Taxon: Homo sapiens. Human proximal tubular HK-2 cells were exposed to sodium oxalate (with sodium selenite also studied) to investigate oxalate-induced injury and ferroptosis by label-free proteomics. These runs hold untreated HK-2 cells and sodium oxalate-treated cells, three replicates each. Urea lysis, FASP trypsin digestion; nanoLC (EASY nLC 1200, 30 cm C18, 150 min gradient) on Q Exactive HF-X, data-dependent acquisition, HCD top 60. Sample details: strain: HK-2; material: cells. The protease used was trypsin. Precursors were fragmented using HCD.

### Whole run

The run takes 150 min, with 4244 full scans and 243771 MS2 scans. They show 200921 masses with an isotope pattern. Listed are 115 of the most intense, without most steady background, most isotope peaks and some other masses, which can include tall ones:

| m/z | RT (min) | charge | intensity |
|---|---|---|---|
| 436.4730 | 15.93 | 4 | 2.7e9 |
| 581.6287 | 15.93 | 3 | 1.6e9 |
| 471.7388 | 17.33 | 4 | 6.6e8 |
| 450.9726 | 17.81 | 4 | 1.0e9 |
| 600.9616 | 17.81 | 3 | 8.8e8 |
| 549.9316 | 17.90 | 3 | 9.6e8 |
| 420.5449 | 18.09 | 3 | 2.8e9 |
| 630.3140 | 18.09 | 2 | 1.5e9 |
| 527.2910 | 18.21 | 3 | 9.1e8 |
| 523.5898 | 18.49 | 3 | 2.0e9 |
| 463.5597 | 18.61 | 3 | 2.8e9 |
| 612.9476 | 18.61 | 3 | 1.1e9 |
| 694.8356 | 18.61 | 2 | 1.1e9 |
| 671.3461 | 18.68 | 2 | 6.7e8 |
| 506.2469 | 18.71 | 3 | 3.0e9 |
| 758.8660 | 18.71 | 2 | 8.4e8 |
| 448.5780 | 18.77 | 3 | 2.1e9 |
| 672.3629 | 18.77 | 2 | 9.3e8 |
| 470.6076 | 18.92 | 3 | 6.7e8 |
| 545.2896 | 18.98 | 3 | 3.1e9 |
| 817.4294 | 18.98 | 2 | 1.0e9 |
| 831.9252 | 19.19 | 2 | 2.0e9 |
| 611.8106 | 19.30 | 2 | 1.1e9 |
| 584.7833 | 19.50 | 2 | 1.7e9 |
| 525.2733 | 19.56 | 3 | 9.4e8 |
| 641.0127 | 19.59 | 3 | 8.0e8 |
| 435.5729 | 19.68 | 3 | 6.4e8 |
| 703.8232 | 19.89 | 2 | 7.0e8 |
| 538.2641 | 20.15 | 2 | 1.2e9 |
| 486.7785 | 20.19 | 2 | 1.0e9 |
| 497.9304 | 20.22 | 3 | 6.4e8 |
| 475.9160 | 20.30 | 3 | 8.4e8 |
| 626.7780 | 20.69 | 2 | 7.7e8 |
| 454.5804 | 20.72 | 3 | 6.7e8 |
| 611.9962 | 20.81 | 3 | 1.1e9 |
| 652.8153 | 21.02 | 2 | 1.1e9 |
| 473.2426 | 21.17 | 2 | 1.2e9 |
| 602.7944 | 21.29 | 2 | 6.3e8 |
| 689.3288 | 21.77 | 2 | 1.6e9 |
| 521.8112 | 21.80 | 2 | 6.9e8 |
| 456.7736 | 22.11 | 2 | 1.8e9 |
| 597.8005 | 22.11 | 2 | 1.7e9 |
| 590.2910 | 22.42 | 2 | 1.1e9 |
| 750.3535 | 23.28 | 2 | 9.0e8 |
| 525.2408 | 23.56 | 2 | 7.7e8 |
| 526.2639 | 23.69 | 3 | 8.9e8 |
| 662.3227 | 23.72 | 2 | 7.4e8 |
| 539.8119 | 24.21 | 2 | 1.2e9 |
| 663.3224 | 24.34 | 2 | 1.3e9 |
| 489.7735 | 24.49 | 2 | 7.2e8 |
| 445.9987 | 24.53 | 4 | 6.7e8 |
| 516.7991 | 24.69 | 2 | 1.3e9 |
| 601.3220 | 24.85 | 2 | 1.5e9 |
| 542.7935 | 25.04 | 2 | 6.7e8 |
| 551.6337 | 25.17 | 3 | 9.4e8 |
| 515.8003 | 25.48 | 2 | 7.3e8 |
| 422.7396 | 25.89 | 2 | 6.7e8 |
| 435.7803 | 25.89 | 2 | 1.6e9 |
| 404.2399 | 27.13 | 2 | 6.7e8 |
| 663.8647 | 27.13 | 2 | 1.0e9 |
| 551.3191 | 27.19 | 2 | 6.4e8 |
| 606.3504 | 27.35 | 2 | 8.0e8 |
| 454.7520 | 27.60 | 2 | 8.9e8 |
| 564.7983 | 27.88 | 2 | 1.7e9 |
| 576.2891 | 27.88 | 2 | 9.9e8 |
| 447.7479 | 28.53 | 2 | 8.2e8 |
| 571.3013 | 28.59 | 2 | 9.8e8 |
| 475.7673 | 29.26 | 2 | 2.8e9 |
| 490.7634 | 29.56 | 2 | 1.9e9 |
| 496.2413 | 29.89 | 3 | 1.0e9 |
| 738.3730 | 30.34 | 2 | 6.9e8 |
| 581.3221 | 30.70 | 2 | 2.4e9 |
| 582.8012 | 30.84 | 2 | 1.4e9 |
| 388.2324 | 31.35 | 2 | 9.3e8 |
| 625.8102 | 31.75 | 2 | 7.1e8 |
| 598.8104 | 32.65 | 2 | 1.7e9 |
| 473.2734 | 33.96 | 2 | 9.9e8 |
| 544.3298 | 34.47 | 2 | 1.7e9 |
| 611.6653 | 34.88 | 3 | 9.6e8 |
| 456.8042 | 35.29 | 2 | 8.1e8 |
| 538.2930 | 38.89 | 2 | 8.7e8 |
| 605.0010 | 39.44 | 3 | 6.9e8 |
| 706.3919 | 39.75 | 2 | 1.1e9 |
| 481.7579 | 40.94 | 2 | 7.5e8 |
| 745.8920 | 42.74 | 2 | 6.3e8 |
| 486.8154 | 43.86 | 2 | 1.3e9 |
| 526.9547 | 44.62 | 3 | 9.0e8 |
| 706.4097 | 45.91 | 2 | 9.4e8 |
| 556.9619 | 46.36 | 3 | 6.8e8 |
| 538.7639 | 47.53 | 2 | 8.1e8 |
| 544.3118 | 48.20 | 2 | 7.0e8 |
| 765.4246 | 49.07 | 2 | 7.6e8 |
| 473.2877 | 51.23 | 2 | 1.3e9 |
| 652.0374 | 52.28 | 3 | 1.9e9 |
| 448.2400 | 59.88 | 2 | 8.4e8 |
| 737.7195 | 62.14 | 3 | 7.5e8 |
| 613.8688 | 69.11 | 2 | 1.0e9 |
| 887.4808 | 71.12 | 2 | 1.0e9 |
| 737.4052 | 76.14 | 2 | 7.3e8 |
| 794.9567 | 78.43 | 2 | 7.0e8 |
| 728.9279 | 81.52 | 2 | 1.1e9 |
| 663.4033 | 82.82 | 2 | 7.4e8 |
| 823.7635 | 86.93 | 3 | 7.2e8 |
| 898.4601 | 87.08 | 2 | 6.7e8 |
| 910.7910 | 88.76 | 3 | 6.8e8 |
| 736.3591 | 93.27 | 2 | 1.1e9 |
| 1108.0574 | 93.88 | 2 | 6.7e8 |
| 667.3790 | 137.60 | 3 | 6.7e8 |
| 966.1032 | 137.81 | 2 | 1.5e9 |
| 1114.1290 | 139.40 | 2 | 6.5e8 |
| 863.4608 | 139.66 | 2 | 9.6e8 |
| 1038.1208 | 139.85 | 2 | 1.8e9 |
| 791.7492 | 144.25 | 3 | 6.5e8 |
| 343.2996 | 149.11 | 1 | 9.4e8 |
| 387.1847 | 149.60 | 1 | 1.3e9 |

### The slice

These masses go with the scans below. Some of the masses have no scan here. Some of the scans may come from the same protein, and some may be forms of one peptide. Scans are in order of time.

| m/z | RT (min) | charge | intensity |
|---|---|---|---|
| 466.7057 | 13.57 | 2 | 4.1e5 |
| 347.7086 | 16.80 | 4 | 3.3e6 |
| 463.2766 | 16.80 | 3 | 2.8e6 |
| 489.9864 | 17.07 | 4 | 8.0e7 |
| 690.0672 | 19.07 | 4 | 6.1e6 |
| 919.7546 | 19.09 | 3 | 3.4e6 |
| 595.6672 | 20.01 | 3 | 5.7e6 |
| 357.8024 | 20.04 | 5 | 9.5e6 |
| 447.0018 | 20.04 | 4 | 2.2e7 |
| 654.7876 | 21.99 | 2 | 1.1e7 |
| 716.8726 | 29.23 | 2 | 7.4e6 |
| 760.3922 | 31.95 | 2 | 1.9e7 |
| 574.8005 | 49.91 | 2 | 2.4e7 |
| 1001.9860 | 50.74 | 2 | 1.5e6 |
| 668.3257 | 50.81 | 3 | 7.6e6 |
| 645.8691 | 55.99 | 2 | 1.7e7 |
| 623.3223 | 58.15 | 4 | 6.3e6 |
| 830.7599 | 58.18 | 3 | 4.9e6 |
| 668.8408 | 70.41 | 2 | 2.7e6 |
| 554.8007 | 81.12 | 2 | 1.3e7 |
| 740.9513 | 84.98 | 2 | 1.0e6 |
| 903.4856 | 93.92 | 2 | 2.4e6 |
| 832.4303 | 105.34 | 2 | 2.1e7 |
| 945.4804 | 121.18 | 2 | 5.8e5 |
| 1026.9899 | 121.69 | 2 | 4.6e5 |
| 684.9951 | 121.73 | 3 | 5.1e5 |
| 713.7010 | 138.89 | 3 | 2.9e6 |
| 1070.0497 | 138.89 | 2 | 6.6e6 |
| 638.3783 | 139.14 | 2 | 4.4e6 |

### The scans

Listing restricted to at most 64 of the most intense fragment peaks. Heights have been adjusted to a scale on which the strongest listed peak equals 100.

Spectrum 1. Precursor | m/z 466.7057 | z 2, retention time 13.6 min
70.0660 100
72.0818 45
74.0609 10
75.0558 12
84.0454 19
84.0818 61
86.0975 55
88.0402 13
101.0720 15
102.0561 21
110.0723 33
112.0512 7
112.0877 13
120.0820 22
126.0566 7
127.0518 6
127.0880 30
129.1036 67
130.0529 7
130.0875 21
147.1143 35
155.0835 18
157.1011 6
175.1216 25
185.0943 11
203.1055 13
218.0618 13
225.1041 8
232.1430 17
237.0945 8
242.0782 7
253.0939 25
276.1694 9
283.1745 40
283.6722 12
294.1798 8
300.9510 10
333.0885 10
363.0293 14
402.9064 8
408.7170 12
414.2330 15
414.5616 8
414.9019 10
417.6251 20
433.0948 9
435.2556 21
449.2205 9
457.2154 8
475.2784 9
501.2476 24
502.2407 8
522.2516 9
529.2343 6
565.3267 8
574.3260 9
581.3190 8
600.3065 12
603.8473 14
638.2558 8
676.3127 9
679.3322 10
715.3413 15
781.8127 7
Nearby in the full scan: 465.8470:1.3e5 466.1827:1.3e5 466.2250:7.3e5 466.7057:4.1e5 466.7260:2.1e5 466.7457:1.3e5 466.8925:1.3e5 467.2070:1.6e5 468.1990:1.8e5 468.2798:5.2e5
Top hit: GC(+57.02)DVGPDGR
Confidence in the match: moderate, 70%
Alternatives: other (very weak, 30%)
Labelled peaks: 175.1216 is y1+ | 232.1430 is y2+ | 501.2476 is y5+ | 600.3065 is y6+ | 715.3413 is y7+ | 218.0618 is b2+ | 333.0885 is b3+ | 70.0660 is immonium P | 72.0818 is immonium V | 88.0402 is immonium D | 112.0877 is immonium R-NH3

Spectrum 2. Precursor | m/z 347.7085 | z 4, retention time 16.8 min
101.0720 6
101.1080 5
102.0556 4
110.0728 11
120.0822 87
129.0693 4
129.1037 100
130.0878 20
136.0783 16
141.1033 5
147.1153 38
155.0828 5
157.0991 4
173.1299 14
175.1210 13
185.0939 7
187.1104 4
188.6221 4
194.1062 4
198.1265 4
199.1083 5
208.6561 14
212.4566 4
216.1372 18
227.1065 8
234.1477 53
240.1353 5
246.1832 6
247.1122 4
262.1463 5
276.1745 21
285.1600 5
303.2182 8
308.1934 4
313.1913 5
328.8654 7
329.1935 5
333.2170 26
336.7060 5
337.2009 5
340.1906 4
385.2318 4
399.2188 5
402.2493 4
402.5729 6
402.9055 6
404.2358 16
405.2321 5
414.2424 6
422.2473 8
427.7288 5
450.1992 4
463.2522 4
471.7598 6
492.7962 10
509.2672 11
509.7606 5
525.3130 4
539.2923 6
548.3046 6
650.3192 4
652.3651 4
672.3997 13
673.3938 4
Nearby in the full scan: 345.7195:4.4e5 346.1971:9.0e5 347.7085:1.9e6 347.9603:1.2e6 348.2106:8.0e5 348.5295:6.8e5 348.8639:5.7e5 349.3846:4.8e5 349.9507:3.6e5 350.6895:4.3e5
Top hit: FKQPSKPEIVSK
Confidence in the match: very strong, 99%
Labelled peaks: 147.1153 is y1+ | 234.1477 is y2+ | 333.2170 is y3+ | 672.3997 is y6+ | 336.7060 is y6++ | 492.7962 is y9++ | 328.8654 is y9+++ | 276.1745 is b2+ | 404.2358 is b3+ | 471.7598 is b8++ | 129.1037 is y1-H2O+ | 130.0878 is y1-NH3+ | 216.1372 is y2-H2O+ | 548.3046 is y10-NH3++ | 194.1062 is b3-NH3++ | 463.2522 is b8-NH3++ | 157.0991 is int. PS-CO | 185.0939 is int. PS | 187.1104 is int. VS | 199.1083 is int. PE-CO | 227.1065 is int. PE | 313.1913 is int. PSK | 340.1906 is int. PEI | 539.2923 is int. PSKPE | 101.0720 is immonium Q | 101.1080 is immonium K | 102.0556 is immonium E | 120.0822 is immonium F

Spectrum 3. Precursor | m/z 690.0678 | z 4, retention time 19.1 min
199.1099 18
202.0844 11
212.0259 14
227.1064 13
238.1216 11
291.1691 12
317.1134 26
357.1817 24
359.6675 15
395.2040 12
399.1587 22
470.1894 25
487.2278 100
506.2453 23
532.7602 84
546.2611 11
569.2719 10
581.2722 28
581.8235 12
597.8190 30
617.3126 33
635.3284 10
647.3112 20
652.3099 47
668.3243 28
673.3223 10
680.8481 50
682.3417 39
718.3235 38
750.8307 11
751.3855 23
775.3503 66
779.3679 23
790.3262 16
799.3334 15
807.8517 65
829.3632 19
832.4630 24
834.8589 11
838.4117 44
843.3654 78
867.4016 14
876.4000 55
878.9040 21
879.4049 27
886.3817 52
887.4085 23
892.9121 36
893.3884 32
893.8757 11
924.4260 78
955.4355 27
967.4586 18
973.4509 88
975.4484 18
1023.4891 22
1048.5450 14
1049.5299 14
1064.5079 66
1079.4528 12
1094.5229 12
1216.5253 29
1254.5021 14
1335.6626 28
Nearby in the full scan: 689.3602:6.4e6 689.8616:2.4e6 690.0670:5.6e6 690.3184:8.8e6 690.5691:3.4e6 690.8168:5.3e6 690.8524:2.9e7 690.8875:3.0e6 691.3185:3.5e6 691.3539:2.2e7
Top hit: SSEKNEDFAAHPGEDAVPTGPDC(+57.02)QAK
Confidence in the match: strong, 90%
Labelled peaks: 506.2453 is y4+ | 718.3235 is y6+ | 359.6675 is y6++ | 775.3503 is y7+ | 876.4000 is y8+ | 973.4509 is y9+ | 487.2278 is y9++ | 546.2611 is b5+ | 790.3262 is b7+ | 1079.4528 is b10+ | 1216.5253 is b11+ | 807.8517 is b15++ | 843.3654 is b16++ | 892.9121 is b17++ | 955.4355 is y9-H2O+ | 975.4484 is y19-H2O++ | 799.3334 is b15-NH3++ | 834.8589 is b16-NH3++ | 399.1587 is int. PGED

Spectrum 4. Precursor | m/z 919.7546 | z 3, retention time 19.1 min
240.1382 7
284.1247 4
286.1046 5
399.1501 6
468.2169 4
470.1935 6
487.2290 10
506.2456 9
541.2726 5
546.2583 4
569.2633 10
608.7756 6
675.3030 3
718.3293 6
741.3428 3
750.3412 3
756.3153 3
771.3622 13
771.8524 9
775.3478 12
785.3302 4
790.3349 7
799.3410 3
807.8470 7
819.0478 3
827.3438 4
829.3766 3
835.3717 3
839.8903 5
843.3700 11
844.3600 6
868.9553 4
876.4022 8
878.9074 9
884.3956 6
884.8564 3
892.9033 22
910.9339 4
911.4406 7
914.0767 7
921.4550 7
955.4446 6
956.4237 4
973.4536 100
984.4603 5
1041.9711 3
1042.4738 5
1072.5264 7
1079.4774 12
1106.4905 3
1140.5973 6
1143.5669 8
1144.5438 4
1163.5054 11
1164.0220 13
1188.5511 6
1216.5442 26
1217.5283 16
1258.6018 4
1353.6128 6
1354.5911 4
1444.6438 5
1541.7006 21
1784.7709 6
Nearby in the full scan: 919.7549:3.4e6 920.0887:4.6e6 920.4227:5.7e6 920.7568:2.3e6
Same neutral mass as scan 3, at another charge and at about the same time. Shared peaks include scan 3's b16++, b17++, y4+, y6+, y7+, y8+, y9+ and y9++.
Top hit: SSEKNEDFAAHPGEDAVPTGPDC(+57.02)QAK
Confidence in the match: very strong, 99%
Labelled peaks: 506.2456 is y4+ | 718.3293 is y6+ | 775.3478 is y7+ | 876.4022 is y8+ | 973.4536 is y9+ | 487.2290 is y9++ | 1072.5264 is y10+ | 1143.5669 is y11+ | 1258.6018 is y12+ | 1444.6438 is y14+ | 1541.7006 is y15+ | 771.3622 is y15++ | 839.8903 is y16++ | 910.9339 is y18++ | 984.4603 is y19++ | 1041.9711 is y20++ | 1106.4905 is y21++ | 1163.5054 is y22++ | 546.2583 is b5+ | 675.3030 is b6+ | 790.3349 is b7+ | 1079.4774 is b10+ | 1216.5442 is b11+ | 608.7756 is b11++ | 750.3412 is b14++ | 807.8470 is b15++ | 843.3700 is b16++ | 1784.7709 is b17+ | 892.9033 is b17++ | 955.4446 is y9-H2O+ | 956.4237 is y9-NH3+ | 286.1046 is b3-H2O+ | 1353.6128 is b13-NH3+ | 799.3410 is b15-NH3++ | 884.3956 is b17-NH3++ | 1188.5511 is a11+ | 914.0767 is precursor-NH3+++ | 468.2169 is int. PTGPD | 470.1935 is int. PGEDA | 569.2633 is int. PGEDAV | 911.4406 is y18++ isotope | 1042.4738 is y20++ isotope

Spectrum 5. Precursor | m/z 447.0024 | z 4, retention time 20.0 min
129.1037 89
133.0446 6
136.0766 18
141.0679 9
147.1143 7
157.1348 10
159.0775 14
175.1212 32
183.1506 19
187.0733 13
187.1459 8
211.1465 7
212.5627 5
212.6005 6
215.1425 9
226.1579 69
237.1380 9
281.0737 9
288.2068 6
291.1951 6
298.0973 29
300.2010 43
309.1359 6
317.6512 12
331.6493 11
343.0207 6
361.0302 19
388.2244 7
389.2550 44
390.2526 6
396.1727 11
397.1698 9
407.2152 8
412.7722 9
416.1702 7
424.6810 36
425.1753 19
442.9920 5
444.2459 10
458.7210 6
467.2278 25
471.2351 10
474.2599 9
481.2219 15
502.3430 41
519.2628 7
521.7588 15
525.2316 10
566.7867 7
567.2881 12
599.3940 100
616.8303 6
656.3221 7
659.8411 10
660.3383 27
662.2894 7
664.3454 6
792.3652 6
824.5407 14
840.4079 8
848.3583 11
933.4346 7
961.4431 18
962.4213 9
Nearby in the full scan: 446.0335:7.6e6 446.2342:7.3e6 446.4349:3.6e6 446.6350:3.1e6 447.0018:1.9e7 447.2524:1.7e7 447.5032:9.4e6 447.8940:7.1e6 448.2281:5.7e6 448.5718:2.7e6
Top hit: C(+57.02)HVQHEGLPKPLTLR
Confidence in the match: very strong, 99%
Labelled peaks: 175.1212 is y1+ | 288.2068 is y2+ | 389.2550 is y3+ | 502.3430 is y4+ | 599.3940 is y5+ | 300.2010 is y5++ | 824.5407 is y7+ | 412.7722 is y7++ | 298.0973 is b2+ | 397.1698 is b3+ | 525.2316 is b4+ | 662.2894 is b5+ | 331.6493 is b5++ | 396.1727 is b6++ | 848.3583 is b7+ | 424.6810 is b7++ | 961.4431 is b8+ | 481.2219 is b8++ | 291.1951 is y5-H2O++ | 416.1702 is b7-NH3++ | 133.0446 is a1+ | 159.0775 is int. EG-CO | 183.1506 is int. LP-CO | 187.0733 is int. EG | 187.1459 is int. LT-CO | 211.1465 is int. LP | 215.1425 is int. LT | 226.1579 is int. PK | 237.1380 is int. HV

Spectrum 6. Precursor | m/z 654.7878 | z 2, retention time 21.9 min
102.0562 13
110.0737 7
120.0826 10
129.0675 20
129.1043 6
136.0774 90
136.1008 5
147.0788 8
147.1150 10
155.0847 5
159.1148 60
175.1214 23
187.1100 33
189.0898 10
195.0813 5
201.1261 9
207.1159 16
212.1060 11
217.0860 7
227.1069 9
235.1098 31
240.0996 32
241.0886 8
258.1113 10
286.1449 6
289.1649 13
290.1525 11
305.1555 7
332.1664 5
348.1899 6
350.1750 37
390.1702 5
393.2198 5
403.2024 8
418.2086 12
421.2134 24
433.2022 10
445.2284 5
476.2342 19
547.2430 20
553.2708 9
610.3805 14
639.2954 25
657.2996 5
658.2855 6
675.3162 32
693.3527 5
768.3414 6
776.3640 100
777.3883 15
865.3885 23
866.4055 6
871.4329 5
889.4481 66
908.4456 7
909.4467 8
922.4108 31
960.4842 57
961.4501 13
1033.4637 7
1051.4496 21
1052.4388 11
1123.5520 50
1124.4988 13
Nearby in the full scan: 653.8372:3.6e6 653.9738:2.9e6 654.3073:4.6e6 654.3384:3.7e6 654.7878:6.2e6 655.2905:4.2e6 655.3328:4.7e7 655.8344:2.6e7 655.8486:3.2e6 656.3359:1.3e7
Top hit: EQEGPEYWDR
Confidence in the match: very strong, 99%
Labelled peaks: 175.1214 is y1+ | 290.1525 is y2+ | 476.2342 is y3+ | 639.2954 is y4+ | 768.3414 is y5+ | 865.3885 is y6+ | 433.2022 is y6++ | 922.4108 is y7+ | 1051.4496 is y8+ | 258.1113 is b2+ | 1033.4637 is y8-H2O+ | 240.0996 is b2-H2O+ | 241.0886 is b2-NH3+ | 102.0562 is a1+ | 390.1702 is int. PEY | 136.0774 is immonium Y

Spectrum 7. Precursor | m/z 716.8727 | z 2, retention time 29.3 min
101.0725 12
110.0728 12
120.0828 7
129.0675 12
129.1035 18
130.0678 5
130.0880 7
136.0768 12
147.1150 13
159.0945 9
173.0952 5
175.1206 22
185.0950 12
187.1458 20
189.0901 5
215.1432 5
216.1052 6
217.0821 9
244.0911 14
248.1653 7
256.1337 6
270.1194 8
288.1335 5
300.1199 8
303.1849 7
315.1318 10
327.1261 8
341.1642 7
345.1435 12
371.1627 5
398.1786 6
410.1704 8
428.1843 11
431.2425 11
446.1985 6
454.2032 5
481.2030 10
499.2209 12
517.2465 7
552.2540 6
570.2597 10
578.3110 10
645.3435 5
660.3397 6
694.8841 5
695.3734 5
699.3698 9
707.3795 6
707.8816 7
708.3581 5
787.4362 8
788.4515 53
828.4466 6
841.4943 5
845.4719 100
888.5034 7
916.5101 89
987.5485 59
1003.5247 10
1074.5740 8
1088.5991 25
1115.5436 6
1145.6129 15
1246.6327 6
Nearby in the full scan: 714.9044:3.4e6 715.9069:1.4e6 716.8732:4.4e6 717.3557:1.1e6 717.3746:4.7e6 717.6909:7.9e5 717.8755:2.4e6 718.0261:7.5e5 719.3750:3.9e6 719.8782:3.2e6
Top hit: WTAADTAAQITQR
Confidence in the match: strong, 90%
Labelled peaks: 175.1206 is y1+ | 303.1849 is y2+ | 787.4362 is y7+ | 888.5034 is y8+ | 1003.5247 is y9+ | 1074.5740 is y10+ | 1145.6129 is y11+ | 1246.6327 is y12+ | 288.1335 is b2+ | 699.3698 is y6-NH3+ | 270.1194 is b2-H2O+ | 341.1642 is b3-H2O+ | 708.3581 is precursor-NH3++ | 101.0725 is immonium Q | 159.0945 is immonium W

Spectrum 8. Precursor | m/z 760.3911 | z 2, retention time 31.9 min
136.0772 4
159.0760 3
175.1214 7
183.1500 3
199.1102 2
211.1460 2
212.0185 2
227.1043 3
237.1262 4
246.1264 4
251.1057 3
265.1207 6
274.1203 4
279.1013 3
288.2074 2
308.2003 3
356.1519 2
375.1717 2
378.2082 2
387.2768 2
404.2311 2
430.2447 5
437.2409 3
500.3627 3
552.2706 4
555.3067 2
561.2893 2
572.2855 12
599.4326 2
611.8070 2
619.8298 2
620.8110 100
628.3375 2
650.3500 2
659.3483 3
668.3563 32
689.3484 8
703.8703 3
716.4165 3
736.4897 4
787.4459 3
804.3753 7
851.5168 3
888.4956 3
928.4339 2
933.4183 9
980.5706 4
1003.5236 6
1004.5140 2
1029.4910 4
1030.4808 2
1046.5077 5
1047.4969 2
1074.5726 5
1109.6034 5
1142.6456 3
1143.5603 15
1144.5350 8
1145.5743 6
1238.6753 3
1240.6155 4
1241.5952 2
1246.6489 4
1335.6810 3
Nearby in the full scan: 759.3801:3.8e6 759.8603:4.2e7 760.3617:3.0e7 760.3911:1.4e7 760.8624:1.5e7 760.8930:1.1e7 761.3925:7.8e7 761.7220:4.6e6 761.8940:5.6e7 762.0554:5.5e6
Relative to scan 7, the neutral mass is about 87.04 Da heavier. Shared peaks include that scan's y1+, y7+, y8+, y9+, y10+ and y12+. Moved by the same mass: scan 7's b2+ to 375.1717 (b3+ here).
Top hit: SWTAADTAAQITQR
Confidence in the match: strong, 90%
Labelled peaks: 175.1214 is y1+ | 404.2311 is y3+ | 716.4165 is y6+ | 787.4459 is y7+ | 888.4956 is y8+ | 1003.5236 is y9+ | 1074.5726 is y10+ | 1145.5743 is y11+ | 1246.6489 is y12+ | 274.1203 is b2+ | 375.1717 is b3+ | 628.3375 is y5-NH3+ | 246.1264 is a2+
Likely also present: YDPPLEDGAMPSAR [z=2] - 279.1013 is b2+ | 430.2447 is y4+ | 561.2893 is y5+ | 689.3484 is y7+ | 804.3753 is y8+ | 933.4183 is y9+ | 1046.5077 is y10+ | 1143.5603 is y11+ | 1240.6155 is y12+

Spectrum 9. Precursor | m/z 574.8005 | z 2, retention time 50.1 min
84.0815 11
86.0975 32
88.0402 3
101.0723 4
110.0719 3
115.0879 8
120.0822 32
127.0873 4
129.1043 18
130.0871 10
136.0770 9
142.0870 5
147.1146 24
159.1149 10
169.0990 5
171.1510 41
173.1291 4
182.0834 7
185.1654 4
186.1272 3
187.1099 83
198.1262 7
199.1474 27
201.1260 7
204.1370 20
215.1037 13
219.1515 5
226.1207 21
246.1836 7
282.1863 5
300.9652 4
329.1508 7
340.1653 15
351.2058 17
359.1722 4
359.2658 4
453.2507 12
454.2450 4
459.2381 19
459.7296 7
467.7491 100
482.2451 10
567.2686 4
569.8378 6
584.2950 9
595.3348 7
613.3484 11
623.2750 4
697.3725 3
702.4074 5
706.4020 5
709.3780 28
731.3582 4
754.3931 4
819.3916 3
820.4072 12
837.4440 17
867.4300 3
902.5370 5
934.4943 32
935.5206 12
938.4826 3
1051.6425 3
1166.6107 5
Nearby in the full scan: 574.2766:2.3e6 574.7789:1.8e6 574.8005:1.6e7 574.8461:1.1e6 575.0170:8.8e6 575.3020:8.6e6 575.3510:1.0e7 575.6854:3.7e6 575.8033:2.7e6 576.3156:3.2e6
Top hit: DVPQNLMFGK
Confidence in the match: very strong, 99%
Labelled peaks: 147.1146 is y1+ | 204.1370 is y2+ | 351.2058 is y3+ | 482.2451 is y4+ | 595.3348 is y5+ | 709.3780 is y6+ | 837.4440 is y7+ | 934.4943 is y8+ | 467.7491 is y8++ | 215.1037 is b2+ | 129.1043 is y1-H2O+ | 130.0871 is y1-NH3+ | 186.1272 is y2-H2O+ | 820.4072 is y7-NH3+ | 459.2381 is y8-NH3++ | 88.0402 is a1+ | 187.1099 is a2+ | 198.1262 is int. PQ-CO | 226.1207 is int. PQ | 340.1653 is int. PQN | 453.2507 is int. PQNL | 584.2950 is int. PQNLM | 731.3582 is int. PQNLMF | 84.0815 is immonium K-NH3 | 86.0975 is immonium L/I | 101.0723 is immonium Q | 120.0822 is immonium F

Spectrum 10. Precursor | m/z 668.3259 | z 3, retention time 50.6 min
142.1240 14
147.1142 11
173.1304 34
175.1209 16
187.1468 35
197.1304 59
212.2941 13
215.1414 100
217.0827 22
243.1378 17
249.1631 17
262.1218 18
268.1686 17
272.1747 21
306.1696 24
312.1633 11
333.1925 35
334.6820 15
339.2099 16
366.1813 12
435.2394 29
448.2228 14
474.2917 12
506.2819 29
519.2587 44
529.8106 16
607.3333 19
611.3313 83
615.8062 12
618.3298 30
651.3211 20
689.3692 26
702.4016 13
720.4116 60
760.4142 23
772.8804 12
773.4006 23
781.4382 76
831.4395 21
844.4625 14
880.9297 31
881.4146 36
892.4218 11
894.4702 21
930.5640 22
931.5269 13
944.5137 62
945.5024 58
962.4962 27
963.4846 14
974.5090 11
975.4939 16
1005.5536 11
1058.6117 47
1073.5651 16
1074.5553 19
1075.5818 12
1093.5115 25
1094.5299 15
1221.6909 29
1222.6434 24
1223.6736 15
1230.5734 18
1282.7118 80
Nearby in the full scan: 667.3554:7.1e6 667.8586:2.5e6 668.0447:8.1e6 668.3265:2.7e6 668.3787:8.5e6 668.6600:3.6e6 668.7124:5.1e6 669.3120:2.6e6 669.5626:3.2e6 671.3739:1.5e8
Top hit: ELSESQVHMMAAAVADGTR
Confidence in the match: very strong, 99%
Labelled peaks: 175.1209 is y1+ | 333.1925 is y3+ | 448.2228 is y4+ | 519.2587 is y5+ | 618.3298 is y6+ | 689.3692 is y7+ | 760.4142 is y8+ | 831.4395 is y9+ | 962.4962 is y10+ | 1093.5115 is y11+ | 1230.5734 is y12+ | 615.8062 is y12++ | 772.8804 is y15++ | 880.9297 is y17++ | 243.1378 is b2+ | 312.1633 is b3-H2O+ | 892.4218 is b8-H2O+ | 215.1414 is a2+

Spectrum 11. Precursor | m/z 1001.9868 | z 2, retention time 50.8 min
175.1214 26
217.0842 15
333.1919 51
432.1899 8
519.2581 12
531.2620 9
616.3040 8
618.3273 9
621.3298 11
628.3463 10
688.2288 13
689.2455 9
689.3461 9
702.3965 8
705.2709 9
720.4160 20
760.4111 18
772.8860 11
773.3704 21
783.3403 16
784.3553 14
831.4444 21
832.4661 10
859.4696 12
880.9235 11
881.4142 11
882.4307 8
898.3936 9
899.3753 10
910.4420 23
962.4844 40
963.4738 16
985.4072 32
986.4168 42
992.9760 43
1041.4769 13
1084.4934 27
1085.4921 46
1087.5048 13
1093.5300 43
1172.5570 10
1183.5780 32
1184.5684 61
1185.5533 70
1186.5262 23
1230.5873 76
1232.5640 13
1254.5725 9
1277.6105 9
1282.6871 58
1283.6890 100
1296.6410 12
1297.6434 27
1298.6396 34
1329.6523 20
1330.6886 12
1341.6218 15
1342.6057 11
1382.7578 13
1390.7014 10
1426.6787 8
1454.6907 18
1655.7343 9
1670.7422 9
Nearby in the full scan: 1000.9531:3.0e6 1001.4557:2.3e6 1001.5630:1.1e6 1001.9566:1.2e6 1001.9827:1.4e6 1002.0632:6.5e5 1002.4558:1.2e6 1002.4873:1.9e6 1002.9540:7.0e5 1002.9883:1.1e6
The same neutral mass as scan 10, in a different charge state and at about the same time. The peaks in common include that scan's y6+, y8+, y9+, y10+, y11+, y12+, y15++ and y17++.
Top hit: ELSESQVHMMAAAVADGTR
Confidence in the match: very strong, 99%
Labelled peaks: 175.1214 is y1+ | 333.1919 is y3+ | 519.2581 is y5+ | 618.3273 is y6+ | 760.4111 is y8+ | 831.4444 is y9+ | 962.4844 is y10+ | 1093.5300 is y11+ | 1230.5873 is y12+ | 1329.6523 is y13+ | 772.8860 is y15++ | 880.9235 is y17++ | 773.3704 is b7+ | 910.4420 is b8+ | 1041.4769 is b9+ | 992.9760 is precursor-H2O++

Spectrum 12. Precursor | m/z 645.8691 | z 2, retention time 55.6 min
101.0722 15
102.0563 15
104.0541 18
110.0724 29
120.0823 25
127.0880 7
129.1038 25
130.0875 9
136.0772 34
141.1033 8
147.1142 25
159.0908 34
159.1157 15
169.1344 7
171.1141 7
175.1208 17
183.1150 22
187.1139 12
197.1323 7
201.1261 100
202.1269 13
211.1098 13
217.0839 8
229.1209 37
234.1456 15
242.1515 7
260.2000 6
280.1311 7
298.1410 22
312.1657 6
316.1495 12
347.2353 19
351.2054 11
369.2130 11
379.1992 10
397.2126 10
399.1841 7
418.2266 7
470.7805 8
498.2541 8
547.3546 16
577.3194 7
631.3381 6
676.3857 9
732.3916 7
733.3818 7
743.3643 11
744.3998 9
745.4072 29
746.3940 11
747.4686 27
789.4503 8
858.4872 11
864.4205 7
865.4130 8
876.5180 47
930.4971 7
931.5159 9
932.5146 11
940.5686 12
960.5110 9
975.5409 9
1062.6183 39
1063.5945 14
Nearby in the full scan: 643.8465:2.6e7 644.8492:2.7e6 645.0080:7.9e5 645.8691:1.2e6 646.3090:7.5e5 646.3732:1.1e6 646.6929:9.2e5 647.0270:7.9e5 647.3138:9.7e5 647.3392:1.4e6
Top hit: EVSVETVSILSK
Confidence in the match: very strong, 99%
Labelled peaks: 147.1142 is y1+ | 234.1456 is y2+ | 347.2353 is y3+ | 547.3546 is y5+ | 747.4686 is y7+ | 876.5180 is y8+ | 1062.6183 is y10+ | 229.1209 is b2+ | 316.1495 is b3+ | 744.3998 is b7+ | 129.1038 is y1-H2O+ | 130.0875 is y1-NH3+ | 858.4872 is y8-H2O+ | 211.1098 is b2-H2O+ | 298.1410 is b3-H2O+ | 397.2126 is b4-H2O+ | 102.0563 is a1+ | 201.1261 is a2+ | 202.1269 is a2+ isotope

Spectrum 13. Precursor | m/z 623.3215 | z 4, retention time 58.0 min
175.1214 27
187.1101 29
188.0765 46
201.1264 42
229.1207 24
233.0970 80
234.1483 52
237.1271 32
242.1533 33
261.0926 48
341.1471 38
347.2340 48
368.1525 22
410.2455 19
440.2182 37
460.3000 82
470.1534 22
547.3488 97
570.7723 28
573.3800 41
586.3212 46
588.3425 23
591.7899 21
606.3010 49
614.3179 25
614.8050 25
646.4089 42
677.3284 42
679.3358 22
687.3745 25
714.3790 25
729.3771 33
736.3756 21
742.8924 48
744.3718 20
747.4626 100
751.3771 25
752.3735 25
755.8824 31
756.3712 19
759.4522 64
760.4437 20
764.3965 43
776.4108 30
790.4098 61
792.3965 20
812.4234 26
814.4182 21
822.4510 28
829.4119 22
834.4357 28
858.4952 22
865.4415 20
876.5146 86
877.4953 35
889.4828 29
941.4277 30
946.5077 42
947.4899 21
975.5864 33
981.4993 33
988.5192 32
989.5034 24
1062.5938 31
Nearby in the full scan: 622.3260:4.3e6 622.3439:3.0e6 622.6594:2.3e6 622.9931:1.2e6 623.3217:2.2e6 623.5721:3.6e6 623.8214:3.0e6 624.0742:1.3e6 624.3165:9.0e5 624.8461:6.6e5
Against scan 12, this peptide measures about 1199.53 Da heavier. Shared peaks include scan 12's y2+, y3+, y5+, y7+ and y8+.
Top hit: MEDTLEHTDKEVSVETVSILSK
Confidence in the match: strong, 90%
Labelled peaks: 234.1483 is y2+ | 347.2340 is y3+ | 547.3488 is y5+ | 646.4089 is y6+ | 747.4626 is y7+ | 876.5146 is y8+ | 975.5864 is y9+ | 1062.5938 is y10+ | 261.0926 is b2+ | 858.4952 is y8-H2O+ | 233.0970 is a2+

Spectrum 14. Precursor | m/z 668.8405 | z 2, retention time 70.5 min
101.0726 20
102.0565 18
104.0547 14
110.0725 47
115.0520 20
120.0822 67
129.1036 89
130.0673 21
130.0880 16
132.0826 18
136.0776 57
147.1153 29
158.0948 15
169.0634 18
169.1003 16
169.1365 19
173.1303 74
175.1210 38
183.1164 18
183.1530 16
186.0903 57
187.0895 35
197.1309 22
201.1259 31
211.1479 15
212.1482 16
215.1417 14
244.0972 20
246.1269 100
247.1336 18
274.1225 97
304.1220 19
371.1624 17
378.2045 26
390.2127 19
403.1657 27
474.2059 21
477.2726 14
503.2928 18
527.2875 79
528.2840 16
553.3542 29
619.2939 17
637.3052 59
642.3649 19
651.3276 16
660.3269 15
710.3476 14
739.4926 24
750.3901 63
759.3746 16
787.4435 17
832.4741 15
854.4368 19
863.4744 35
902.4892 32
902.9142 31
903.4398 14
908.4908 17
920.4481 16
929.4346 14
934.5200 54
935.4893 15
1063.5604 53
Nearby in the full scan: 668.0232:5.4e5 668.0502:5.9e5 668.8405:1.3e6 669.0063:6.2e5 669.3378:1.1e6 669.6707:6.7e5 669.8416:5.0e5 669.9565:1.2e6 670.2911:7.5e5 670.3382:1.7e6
Top hit: SWEALIC(+57.02)VGSSK
Confidence in the match: very strong, 99%
Labelled peaks: 147.1153 is y1+ | 378.2045 is y4+ | 477.2726 is y5+ | 637.3052 is y6+ | 750.3901 is y7+ | 863.4744 is y8+ | 934.5200 is y9+ | 1063.5604 is y10+ | 274.1225 is b2+ | 403.1657 is b3+ | 474.2059 is b4+ | 129.1036 is y1-H2O+ | 130.0880 is y1-NH3+ | 619.2939 is y6-H2O+ | 246.1269 is a2+ | 660.3269 is precursor-NH3++ | 102.0565 is immonium E

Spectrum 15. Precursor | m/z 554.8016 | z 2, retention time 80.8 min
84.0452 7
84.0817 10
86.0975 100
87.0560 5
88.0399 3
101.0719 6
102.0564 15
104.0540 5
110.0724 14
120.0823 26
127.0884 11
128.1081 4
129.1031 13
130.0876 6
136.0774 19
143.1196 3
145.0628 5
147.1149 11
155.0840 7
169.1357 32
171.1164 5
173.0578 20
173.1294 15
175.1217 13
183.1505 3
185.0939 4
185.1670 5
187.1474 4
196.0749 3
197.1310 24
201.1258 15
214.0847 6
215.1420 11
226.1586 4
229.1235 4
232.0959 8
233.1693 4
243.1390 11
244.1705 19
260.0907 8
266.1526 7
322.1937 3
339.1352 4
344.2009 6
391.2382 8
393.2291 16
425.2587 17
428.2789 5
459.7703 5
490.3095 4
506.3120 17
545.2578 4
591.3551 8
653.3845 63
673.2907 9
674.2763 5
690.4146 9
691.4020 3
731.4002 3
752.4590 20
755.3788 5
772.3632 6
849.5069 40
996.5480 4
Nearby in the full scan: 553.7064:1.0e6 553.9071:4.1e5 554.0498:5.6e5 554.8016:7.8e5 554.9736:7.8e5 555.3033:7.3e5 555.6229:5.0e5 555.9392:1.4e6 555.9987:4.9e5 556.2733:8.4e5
Top hit: DGSPVFIAFR
Confidence in the match: very strong, 99%
Labelled peaks: 175.1217 is y1+ | 322.1937 is y2+ | 393.2291 is y3+ | 506.3120 is y4+ | 653.3845 is y5+ | 752.4590 is y6+ | 849.5069 is y7+ | 425.2587 is y7++ | 173.0578 is b2+ | 260.0907 is b3+ | 459.7703 is y8-H2O++ | 339.1352 is b4-H2O+ | 88.0399 is a1+ | 145.0628 is a2+ | 232.0959 is a3+ | 169.1357 is int. PV-CO | 185.0939 is int. SP | 197.1310 is int. PV | 344.2009 is int. PVF | 86.0975 is immonium L/I | 120.0823 is immonium F

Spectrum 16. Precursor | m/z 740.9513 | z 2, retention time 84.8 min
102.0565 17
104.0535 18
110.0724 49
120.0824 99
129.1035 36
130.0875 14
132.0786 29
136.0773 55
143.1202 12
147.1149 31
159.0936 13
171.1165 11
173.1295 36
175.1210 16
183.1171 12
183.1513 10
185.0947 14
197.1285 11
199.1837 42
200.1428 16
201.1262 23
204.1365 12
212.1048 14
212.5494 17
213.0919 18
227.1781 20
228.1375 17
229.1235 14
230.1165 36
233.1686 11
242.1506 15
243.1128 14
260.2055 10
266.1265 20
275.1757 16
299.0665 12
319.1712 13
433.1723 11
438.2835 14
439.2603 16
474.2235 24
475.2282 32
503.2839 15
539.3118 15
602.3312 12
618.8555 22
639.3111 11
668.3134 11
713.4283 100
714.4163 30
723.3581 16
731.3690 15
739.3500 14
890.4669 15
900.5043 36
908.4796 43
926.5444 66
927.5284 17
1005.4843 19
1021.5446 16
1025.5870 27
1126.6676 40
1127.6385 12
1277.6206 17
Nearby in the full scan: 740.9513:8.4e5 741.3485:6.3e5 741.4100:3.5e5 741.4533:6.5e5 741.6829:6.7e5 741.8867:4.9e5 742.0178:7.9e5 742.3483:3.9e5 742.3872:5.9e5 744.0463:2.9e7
Top hit: LLQTVNVPIIDGAK
Confidence in the match: very strong, 99%
Labelled peaks: 147.1149 is y1+ | 275.1757 is y3+ | 503.2839 is y5+ | 713.4283 is y7+ | 926.5444 is y9+ | 1126.6676 is y11+ | 227.1781 is b2+ | 129.1035 is y1-H2O+ | 130.0875 is y1-NH3+ | 200.1428 is y2-H2O+ | 201.1262 is y2-NH3+ | 618.8555 is y12-H2O++ | 438.2835 is b4-H2O+ | 439.2603 is b4-NH3+ | 199.1837 is a2+

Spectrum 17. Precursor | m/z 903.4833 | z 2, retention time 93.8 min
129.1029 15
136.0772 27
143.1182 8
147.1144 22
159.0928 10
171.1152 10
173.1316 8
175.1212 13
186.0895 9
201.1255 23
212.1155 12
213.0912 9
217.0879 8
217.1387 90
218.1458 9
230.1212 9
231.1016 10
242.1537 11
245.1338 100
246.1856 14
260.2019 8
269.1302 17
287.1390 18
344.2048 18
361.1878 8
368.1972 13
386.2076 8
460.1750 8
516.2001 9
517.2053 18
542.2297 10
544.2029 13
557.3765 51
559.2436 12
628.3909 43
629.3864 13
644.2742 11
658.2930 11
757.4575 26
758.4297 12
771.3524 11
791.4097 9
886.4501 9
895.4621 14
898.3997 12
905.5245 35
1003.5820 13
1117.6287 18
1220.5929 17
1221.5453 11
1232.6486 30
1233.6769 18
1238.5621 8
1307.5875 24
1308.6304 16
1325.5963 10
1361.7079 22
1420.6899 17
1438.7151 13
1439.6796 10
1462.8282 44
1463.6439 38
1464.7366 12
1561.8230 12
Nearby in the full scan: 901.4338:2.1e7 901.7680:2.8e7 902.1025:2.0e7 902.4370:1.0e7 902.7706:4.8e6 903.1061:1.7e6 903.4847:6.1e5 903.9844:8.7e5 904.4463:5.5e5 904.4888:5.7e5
Top hit: MLVTEDNVFEAPTIVK
Confidence in the match: very strong, 99%
Labelled peaks: 147.1144 is y1+ | 246.1856 is y2+ | 557.3765 is y5+ | 628.3909 is y6+ | 757.4575 is y7+ | 1003.5820 is y9+ | 1117.6287 is y10+ | 1232.6486 is y11+ | 1361.7079 is y12+ | 1561.8230 is y14+ | 245.1338 is b2+ | 344.2048 is b3+ | 129.1029 is y1-H2O+ | 217.1387 is a2+ | 361.1878 is int. NVF | 460.1750 is int. TEDN

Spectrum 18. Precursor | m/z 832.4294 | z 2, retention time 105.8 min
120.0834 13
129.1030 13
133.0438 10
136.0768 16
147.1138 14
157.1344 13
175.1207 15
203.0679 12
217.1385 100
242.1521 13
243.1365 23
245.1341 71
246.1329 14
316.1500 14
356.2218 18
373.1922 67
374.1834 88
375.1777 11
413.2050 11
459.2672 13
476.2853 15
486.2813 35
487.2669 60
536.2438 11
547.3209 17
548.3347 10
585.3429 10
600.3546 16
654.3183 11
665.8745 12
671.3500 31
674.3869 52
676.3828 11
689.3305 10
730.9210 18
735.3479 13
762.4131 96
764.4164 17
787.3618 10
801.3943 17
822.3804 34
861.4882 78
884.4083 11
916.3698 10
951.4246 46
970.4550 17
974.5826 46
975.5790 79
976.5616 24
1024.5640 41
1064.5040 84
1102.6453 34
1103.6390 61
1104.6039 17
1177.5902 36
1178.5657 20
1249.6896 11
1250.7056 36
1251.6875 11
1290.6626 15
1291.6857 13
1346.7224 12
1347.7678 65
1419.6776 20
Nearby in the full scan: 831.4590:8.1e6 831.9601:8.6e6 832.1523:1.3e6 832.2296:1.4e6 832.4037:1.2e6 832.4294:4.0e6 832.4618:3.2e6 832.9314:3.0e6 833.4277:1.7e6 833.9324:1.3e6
Top hit: unassigned

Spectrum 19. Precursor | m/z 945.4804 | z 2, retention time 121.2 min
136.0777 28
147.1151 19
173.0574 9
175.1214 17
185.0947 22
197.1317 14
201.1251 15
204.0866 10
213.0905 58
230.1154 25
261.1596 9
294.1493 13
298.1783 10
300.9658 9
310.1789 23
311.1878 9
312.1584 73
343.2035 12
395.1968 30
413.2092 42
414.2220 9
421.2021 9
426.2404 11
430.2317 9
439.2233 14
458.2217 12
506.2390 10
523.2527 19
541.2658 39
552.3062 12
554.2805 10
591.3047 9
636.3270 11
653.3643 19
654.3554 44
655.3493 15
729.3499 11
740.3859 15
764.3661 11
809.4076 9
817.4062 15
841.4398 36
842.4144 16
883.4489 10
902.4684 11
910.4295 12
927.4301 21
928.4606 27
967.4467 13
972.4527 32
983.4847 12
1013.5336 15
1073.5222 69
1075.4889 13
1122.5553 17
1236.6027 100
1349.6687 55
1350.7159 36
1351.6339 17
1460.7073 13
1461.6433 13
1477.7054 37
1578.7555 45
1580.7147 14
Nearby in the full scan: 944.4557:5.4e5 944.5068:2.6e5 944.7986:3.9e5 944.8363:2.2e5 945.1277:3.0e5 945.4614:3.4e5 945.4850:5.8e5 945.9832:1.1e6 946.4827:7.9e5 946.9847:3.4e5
Top hit: DPVTQLYTMTSTLEYK
Confidence in the match: very strong, 99%
Labelled peaks: 147.1151 is y1+ | 310.1789 is y2+ | 439.2233 is y3+ | 552.3062 is y4+ | 653.3643 is y5+ | 740.3859 is y6+ | 841.4398 is y7+ | 972.4527 is y8+ | 1073.5222 is y9+ | 1236.6027 is y10+ | 1349.6687 is y11+ | 1477.7054 is y12+ | 1578.7555 is y13+ | 213.0905 is b2+ | 312.1584 is b3+ | 413.2092 is b4+ | 541.2658 is b5+ | 654.3554 is b6+ | 817.4062 is b7+ | 421.2021 is y3-H2O+ | 1460.7073 is y12-NH3+ | 294.1493 is b3-H2O+ | 395.1968 is b4-H2O+ | 523.2527 is b5-H2O+ | 636.3270 is b6-H2O+ | 185.0947 is a2+ | 197.1317 is int. PV | 201.1251 is int. VT | 230.1154 is int. TQ | 298.1783 is int. PVT | 343.2035 is int. TQL | 426.2404 is int. PVTQ | 136.0777 is immonium Y

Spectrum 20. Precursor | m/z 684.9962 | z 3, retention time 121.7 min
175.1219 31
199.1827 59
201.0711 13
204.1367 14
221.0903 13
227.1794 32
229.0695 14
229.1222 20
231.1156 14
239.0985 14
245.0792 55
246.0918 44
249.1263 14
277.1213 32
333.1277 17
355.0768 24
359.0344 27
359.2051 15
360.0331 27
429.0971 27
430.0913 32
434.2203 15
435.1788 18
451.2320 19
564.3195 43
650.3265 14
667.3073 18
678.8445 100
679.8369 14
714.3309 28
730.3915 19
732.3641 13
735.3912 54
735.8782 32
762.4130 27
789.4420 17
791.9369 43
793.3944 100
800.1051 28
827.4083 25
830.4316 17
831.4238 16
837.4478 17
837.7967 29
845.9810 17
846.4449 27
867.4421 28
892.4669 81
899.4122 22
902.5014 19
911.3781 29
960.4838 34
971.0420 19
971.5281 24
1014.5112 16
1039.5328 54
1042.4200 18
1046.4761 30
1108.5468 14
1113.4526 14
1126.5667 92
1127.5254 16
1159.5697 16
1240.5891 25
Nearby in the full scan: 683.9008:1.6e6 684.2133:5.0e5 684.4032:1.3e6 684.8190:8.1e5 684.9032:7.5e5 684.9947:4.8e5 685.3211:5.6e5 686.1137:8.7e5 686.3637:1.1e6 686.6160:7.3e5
Top hit: WMAPEVILAMDEGQYDGK
Confidence in the match: moderate, 80%
Alternatives: other (very weak, 20%)
Labelled peaks: 204.1367 is y2+ | 667.3073 is y6+ | 911.3781 is y8+ | 1042.4200 is y9+ | 1113.4526 is y10+ | 714.3309 is b6+ | 827.4083 is b7+

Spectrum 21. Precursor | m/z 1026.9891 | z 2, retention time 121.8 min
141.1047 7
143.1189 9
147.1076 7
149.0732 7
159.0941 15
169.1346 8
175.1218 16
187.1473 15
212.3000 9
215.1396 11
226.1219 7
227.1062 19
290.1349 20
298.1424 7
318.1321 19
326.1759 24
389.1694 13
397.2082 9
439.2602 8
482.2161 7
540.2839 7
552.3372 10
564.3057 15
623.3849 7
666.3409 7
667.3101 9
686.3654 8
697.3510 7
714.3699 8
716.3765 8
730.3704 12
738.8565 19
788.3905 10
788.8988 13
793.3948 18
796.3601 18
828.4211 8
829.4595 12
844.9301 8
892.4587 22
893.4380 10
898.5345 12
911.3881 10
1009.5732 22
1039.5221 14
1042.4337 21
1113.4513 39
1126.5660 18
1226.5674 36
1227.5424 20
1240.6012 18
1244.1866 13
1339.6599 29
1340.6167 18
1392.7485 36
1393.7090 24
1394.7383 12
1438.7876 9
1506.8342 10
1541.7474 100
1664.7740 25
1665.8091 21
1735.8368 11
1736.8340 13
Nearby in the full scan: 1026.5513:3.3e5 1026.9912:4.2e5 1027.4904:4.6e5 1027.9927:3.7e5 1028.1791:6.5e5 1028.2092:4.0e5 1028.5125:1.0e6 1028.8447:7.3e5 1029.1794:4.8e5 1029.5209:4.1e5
Top hit: WMAPEVILAMDEGQYDGK
Confidence in the match: strong, 90%
Labelled peaks: 482.2161 is y4+ | 667.3101 is y6+ | 796.3601 is y7+ | 911.3881 is y8+ | 1042.4337 is y9+ | 1113.4513 is y10+ | 1226.5674 is y11+ | 1339.6599 is y12+ | 1664.7740 is y15+ | 1735.8368 is y16+ | 318.1321 is b2+ | 389.1694 is b3+ | 290.1349 is a2+ | 298.1424 is int. APE | 326.1759 is int. PEV | 439.2602 is int. PEVI | 623.3849 is int. PEVILA | 159.0941 is immonium W | 1736.8340 is y16+ isotope

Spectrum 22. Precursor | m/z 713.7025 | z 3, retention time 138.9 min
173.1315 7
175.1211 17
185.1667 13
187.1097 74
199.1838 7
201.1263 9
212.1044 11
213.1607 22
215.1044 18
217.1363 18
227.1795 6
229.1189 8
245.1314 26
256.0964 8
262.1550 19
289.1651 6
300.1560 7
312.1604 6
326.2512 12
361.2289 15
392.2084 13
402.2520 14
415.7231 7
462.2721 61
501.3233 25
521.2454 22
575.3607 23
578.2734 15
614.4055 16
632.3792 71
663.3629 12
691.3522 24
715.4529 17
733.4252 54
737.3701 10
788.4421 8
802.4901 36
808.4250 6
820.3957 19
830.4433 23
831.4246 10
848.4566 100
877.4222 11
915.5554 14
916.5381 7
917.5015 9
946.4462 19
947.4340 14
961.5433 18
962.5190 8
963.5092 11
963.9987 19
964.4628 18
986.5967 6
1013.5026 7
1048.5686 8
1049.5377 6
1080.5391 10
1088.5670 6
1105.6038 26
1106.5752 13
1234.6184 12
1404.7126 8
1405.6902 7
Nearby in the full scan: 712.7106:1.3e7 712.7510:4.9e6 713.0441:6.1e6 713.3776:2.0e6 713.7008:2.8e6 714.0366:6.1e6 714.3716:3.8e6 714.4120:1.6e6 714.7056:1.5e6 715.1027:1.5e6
Top hit: DVPFFEGLEGSIDTGITVSR
Confidence in the match: very strong, 99%
Labelled peaks: 175.1211 is y1+ | 262.1550 is y2+ | 361.2289 is y3+ | 462.2721 is y4+ | 575.3607 is y5+ | 632.3792 is y6+ | 733.4252 is y7+ | 848.4566 is y8+ | 961.5433 is y9+ | 1048.5686 is y10+ | 1105.6038 is y11+ | 1234.6184 is y12+ | 1404.7126 is y14+ | 215.1044 is b2+ | 312.1604 is b3+ | 245.1314 is y2-NH3+ | 830.4433 is y8-H2O+ | 831.4246 is y8-NH3+ | 415.7231 is y8-H2O++ | 1088.5670 is y11-NH3+ | 187.1097 is a2+ | 173.1315 is int. SI-CO | 201.1263 is int. SI | 229.1189 is int. ID | 300.1560 is int. EGL | 521.2454 is int. PFFE | 691.3522 is int. PFFEGL

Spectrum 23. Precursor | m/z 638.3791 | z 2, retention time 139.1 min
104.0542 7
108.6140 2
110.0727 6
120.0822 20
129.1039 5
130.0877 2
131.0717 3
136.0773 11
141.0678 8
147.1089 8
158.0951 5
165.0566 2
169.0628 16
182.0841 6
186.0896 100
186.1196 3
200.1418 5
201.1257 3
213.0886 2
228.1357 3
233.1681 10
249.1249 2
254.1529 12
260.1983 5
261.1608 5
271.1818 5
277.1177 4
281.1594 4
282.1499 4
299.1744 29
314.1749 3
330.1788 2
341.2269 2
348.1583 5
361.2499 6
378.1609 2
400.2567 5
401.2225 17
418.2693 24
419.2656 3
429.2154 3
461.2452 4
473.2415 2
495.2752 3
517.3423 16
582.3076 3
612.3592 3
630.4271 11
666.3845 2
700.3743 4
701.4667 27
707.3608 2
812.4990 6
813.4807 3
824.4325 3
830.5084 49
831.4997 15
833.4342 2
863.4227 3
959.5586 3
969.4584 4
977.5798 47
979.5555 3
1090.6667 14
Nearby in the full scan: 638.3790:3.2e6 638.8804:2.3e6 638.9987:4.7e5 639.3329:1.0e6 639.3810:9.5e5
Top hit: ANLFEALVGTLK
Confidence in the match: very strong, 99%
Labelled peaks: 260.1983 is y2+ | 361.2499 is y3+ | 418.2693 is y4+ | 517.3423 is y5+ | 630.4271 is y6+ | 701.4667 is y7+ | 830.5084 is y8+ | 977.5798 is y9+ | 1090.6667 is y10+ | 186.0896 is b2+ | 299.1744 is b3+ | 129.1039 is y1-H2O+ | 130.0877 is y1-NH3+ | 400.2567 is y4-H2O+ | 812.4990 is y8-H2O+ | 813.4807 is y8-NH3+ | 169.0628 is b2-NH3+ | 282.1499 is b3-NH3+ | 429.2154 is b4-NH3+ | 158.0951 is a2+ | 271.1818 is a3+ | 200.1418 is int. NL-CO | 228.1357 is int. NL | 233.1681 is int. LF-CO | 261.1608 is int. LF | 314.1749 is int. EAL | 348.1583 is int. FEA | 461.2452 is int. LFEA | 120.0822 is immonium F

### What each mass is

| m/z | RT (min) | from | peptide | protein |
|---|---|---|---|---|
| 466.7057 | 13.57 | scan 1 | GC(+57.02)DVGPDGR (uncertain) | HLA-B, if the peptide is right |
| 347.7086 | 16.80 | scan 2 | FKQPSKPEIVSK | ALCAM |
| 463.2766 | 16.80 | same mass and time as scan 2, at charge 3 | FKQPSKPEIVSK | ALCAM |
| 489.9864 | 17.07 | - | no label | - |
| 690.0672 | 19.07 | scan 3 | SSEKNEDFAAHPGEDAVPTGPDC(+57.02)QAK | AKAP12 |
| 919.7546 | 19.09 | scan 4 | SSEKNEDFAAHPGEDAVPTGPDC(+57.02)QAK | AKAP12 |
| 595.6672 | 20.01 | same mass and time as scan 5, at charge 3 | C(+57.02)HVQHEGLPKPLTLR | HLA-B (or a close relative) |
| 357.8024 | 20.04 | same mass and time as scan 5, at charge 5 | C(+57.02)HVQHEGLPKPLTLR | HLA-B (or a close relative) |
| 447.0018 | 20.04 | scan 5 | C(+57.02)HVQHEGLPKPLTLR | HLA-B (or a close relative) |
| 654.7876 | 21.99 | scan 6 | EQEGPEYWDR | HLA-B (or a close relative) |
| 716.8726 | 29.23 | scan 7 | WTAADTAAQITQR | HLA-B (or a close relative) |
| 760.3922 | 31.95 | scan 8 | SWTAADTAAQITQR | HLA-B (or a close relative) |
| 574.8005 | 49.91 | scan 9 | DVPQNLMFGK | ALCAM |
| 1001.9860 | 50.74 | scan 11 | ELSESQVHMMAAAVADGTR | AKAP12 |
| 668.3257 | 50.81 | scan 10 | ELSESQVHMMAAAVADGTR | AKAP12 |
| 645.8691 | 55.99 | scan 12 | EVSVETVSILSK | AKAP12 |
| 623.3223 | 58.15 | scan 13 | MEDTLEHTDKEVSVETVSILSK | AKAP12 |
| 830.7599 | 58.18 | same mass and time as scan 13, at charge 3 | MEDTLEHTDKEVSVETVSILSK | AKAP12 |
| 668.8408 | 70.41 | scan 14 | SWEALIC(+57.02)VGSSK | AKAP12 |
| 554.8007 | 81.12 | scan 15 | DGSPVFIAFR | ALCAM |
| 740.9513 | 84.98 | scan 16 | LLQTVNVPIIDGAK | AKAP12 |
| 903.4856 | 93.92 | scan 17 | MLVTEDNVFEAPTIVK | ALCAM |
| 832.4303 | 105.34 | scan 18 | no label | - |
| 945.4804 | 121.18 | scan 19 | DPVTQLYTMTSTLEYK | ALCAM |
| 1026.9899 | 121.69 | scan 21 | WMAPEVILAMDEGQYDGK | TAOK1 (or a close relative) |
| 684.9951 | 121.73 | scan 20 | WMAPEVILAMDEGQYDGK (uncertain) | TAOK1 (or a close relative), if the peptide is right |
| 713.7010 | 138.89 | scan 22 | DVPFFEGLEGSIDTGITVSR | AKAP12 |
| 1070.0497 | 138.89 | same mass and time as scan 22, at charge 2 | DVPFFEGLEGSIDTGITVSR | AKAP12 |
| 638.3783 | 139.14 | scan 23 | ANLFEALVGTLK | ABRACL |

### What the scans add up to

- Scans 2, 9, 15, 17 and 19: 5 peptides of CD166 antigen (ALCAM, Q13740). These scans cover residues 46-55, 62-71, 114-129, 131-142 and 193-208 of its 583 residues.
- Scans 3, 4, 10, 11, 12, 13, 14, 16 and 22: 7 peptides of A-kinase anchor protein 12 (AKAP12, Q02952). These scans cover residues 678-689, 883-901, 1239-1260, 1277-1296, 1374-1387 and 1457-1482 of its 1782 residues.
- Scans 5, 6, 7 and 8: 4 peptides of HLA class I histocompatibility antigen, B alpha chain (HLA-B, P01889). These scans cover residues 77-86, 156-169 and 283-297 of its 362 residues. Each could also come from a close relative. Scan 1 may belong here too.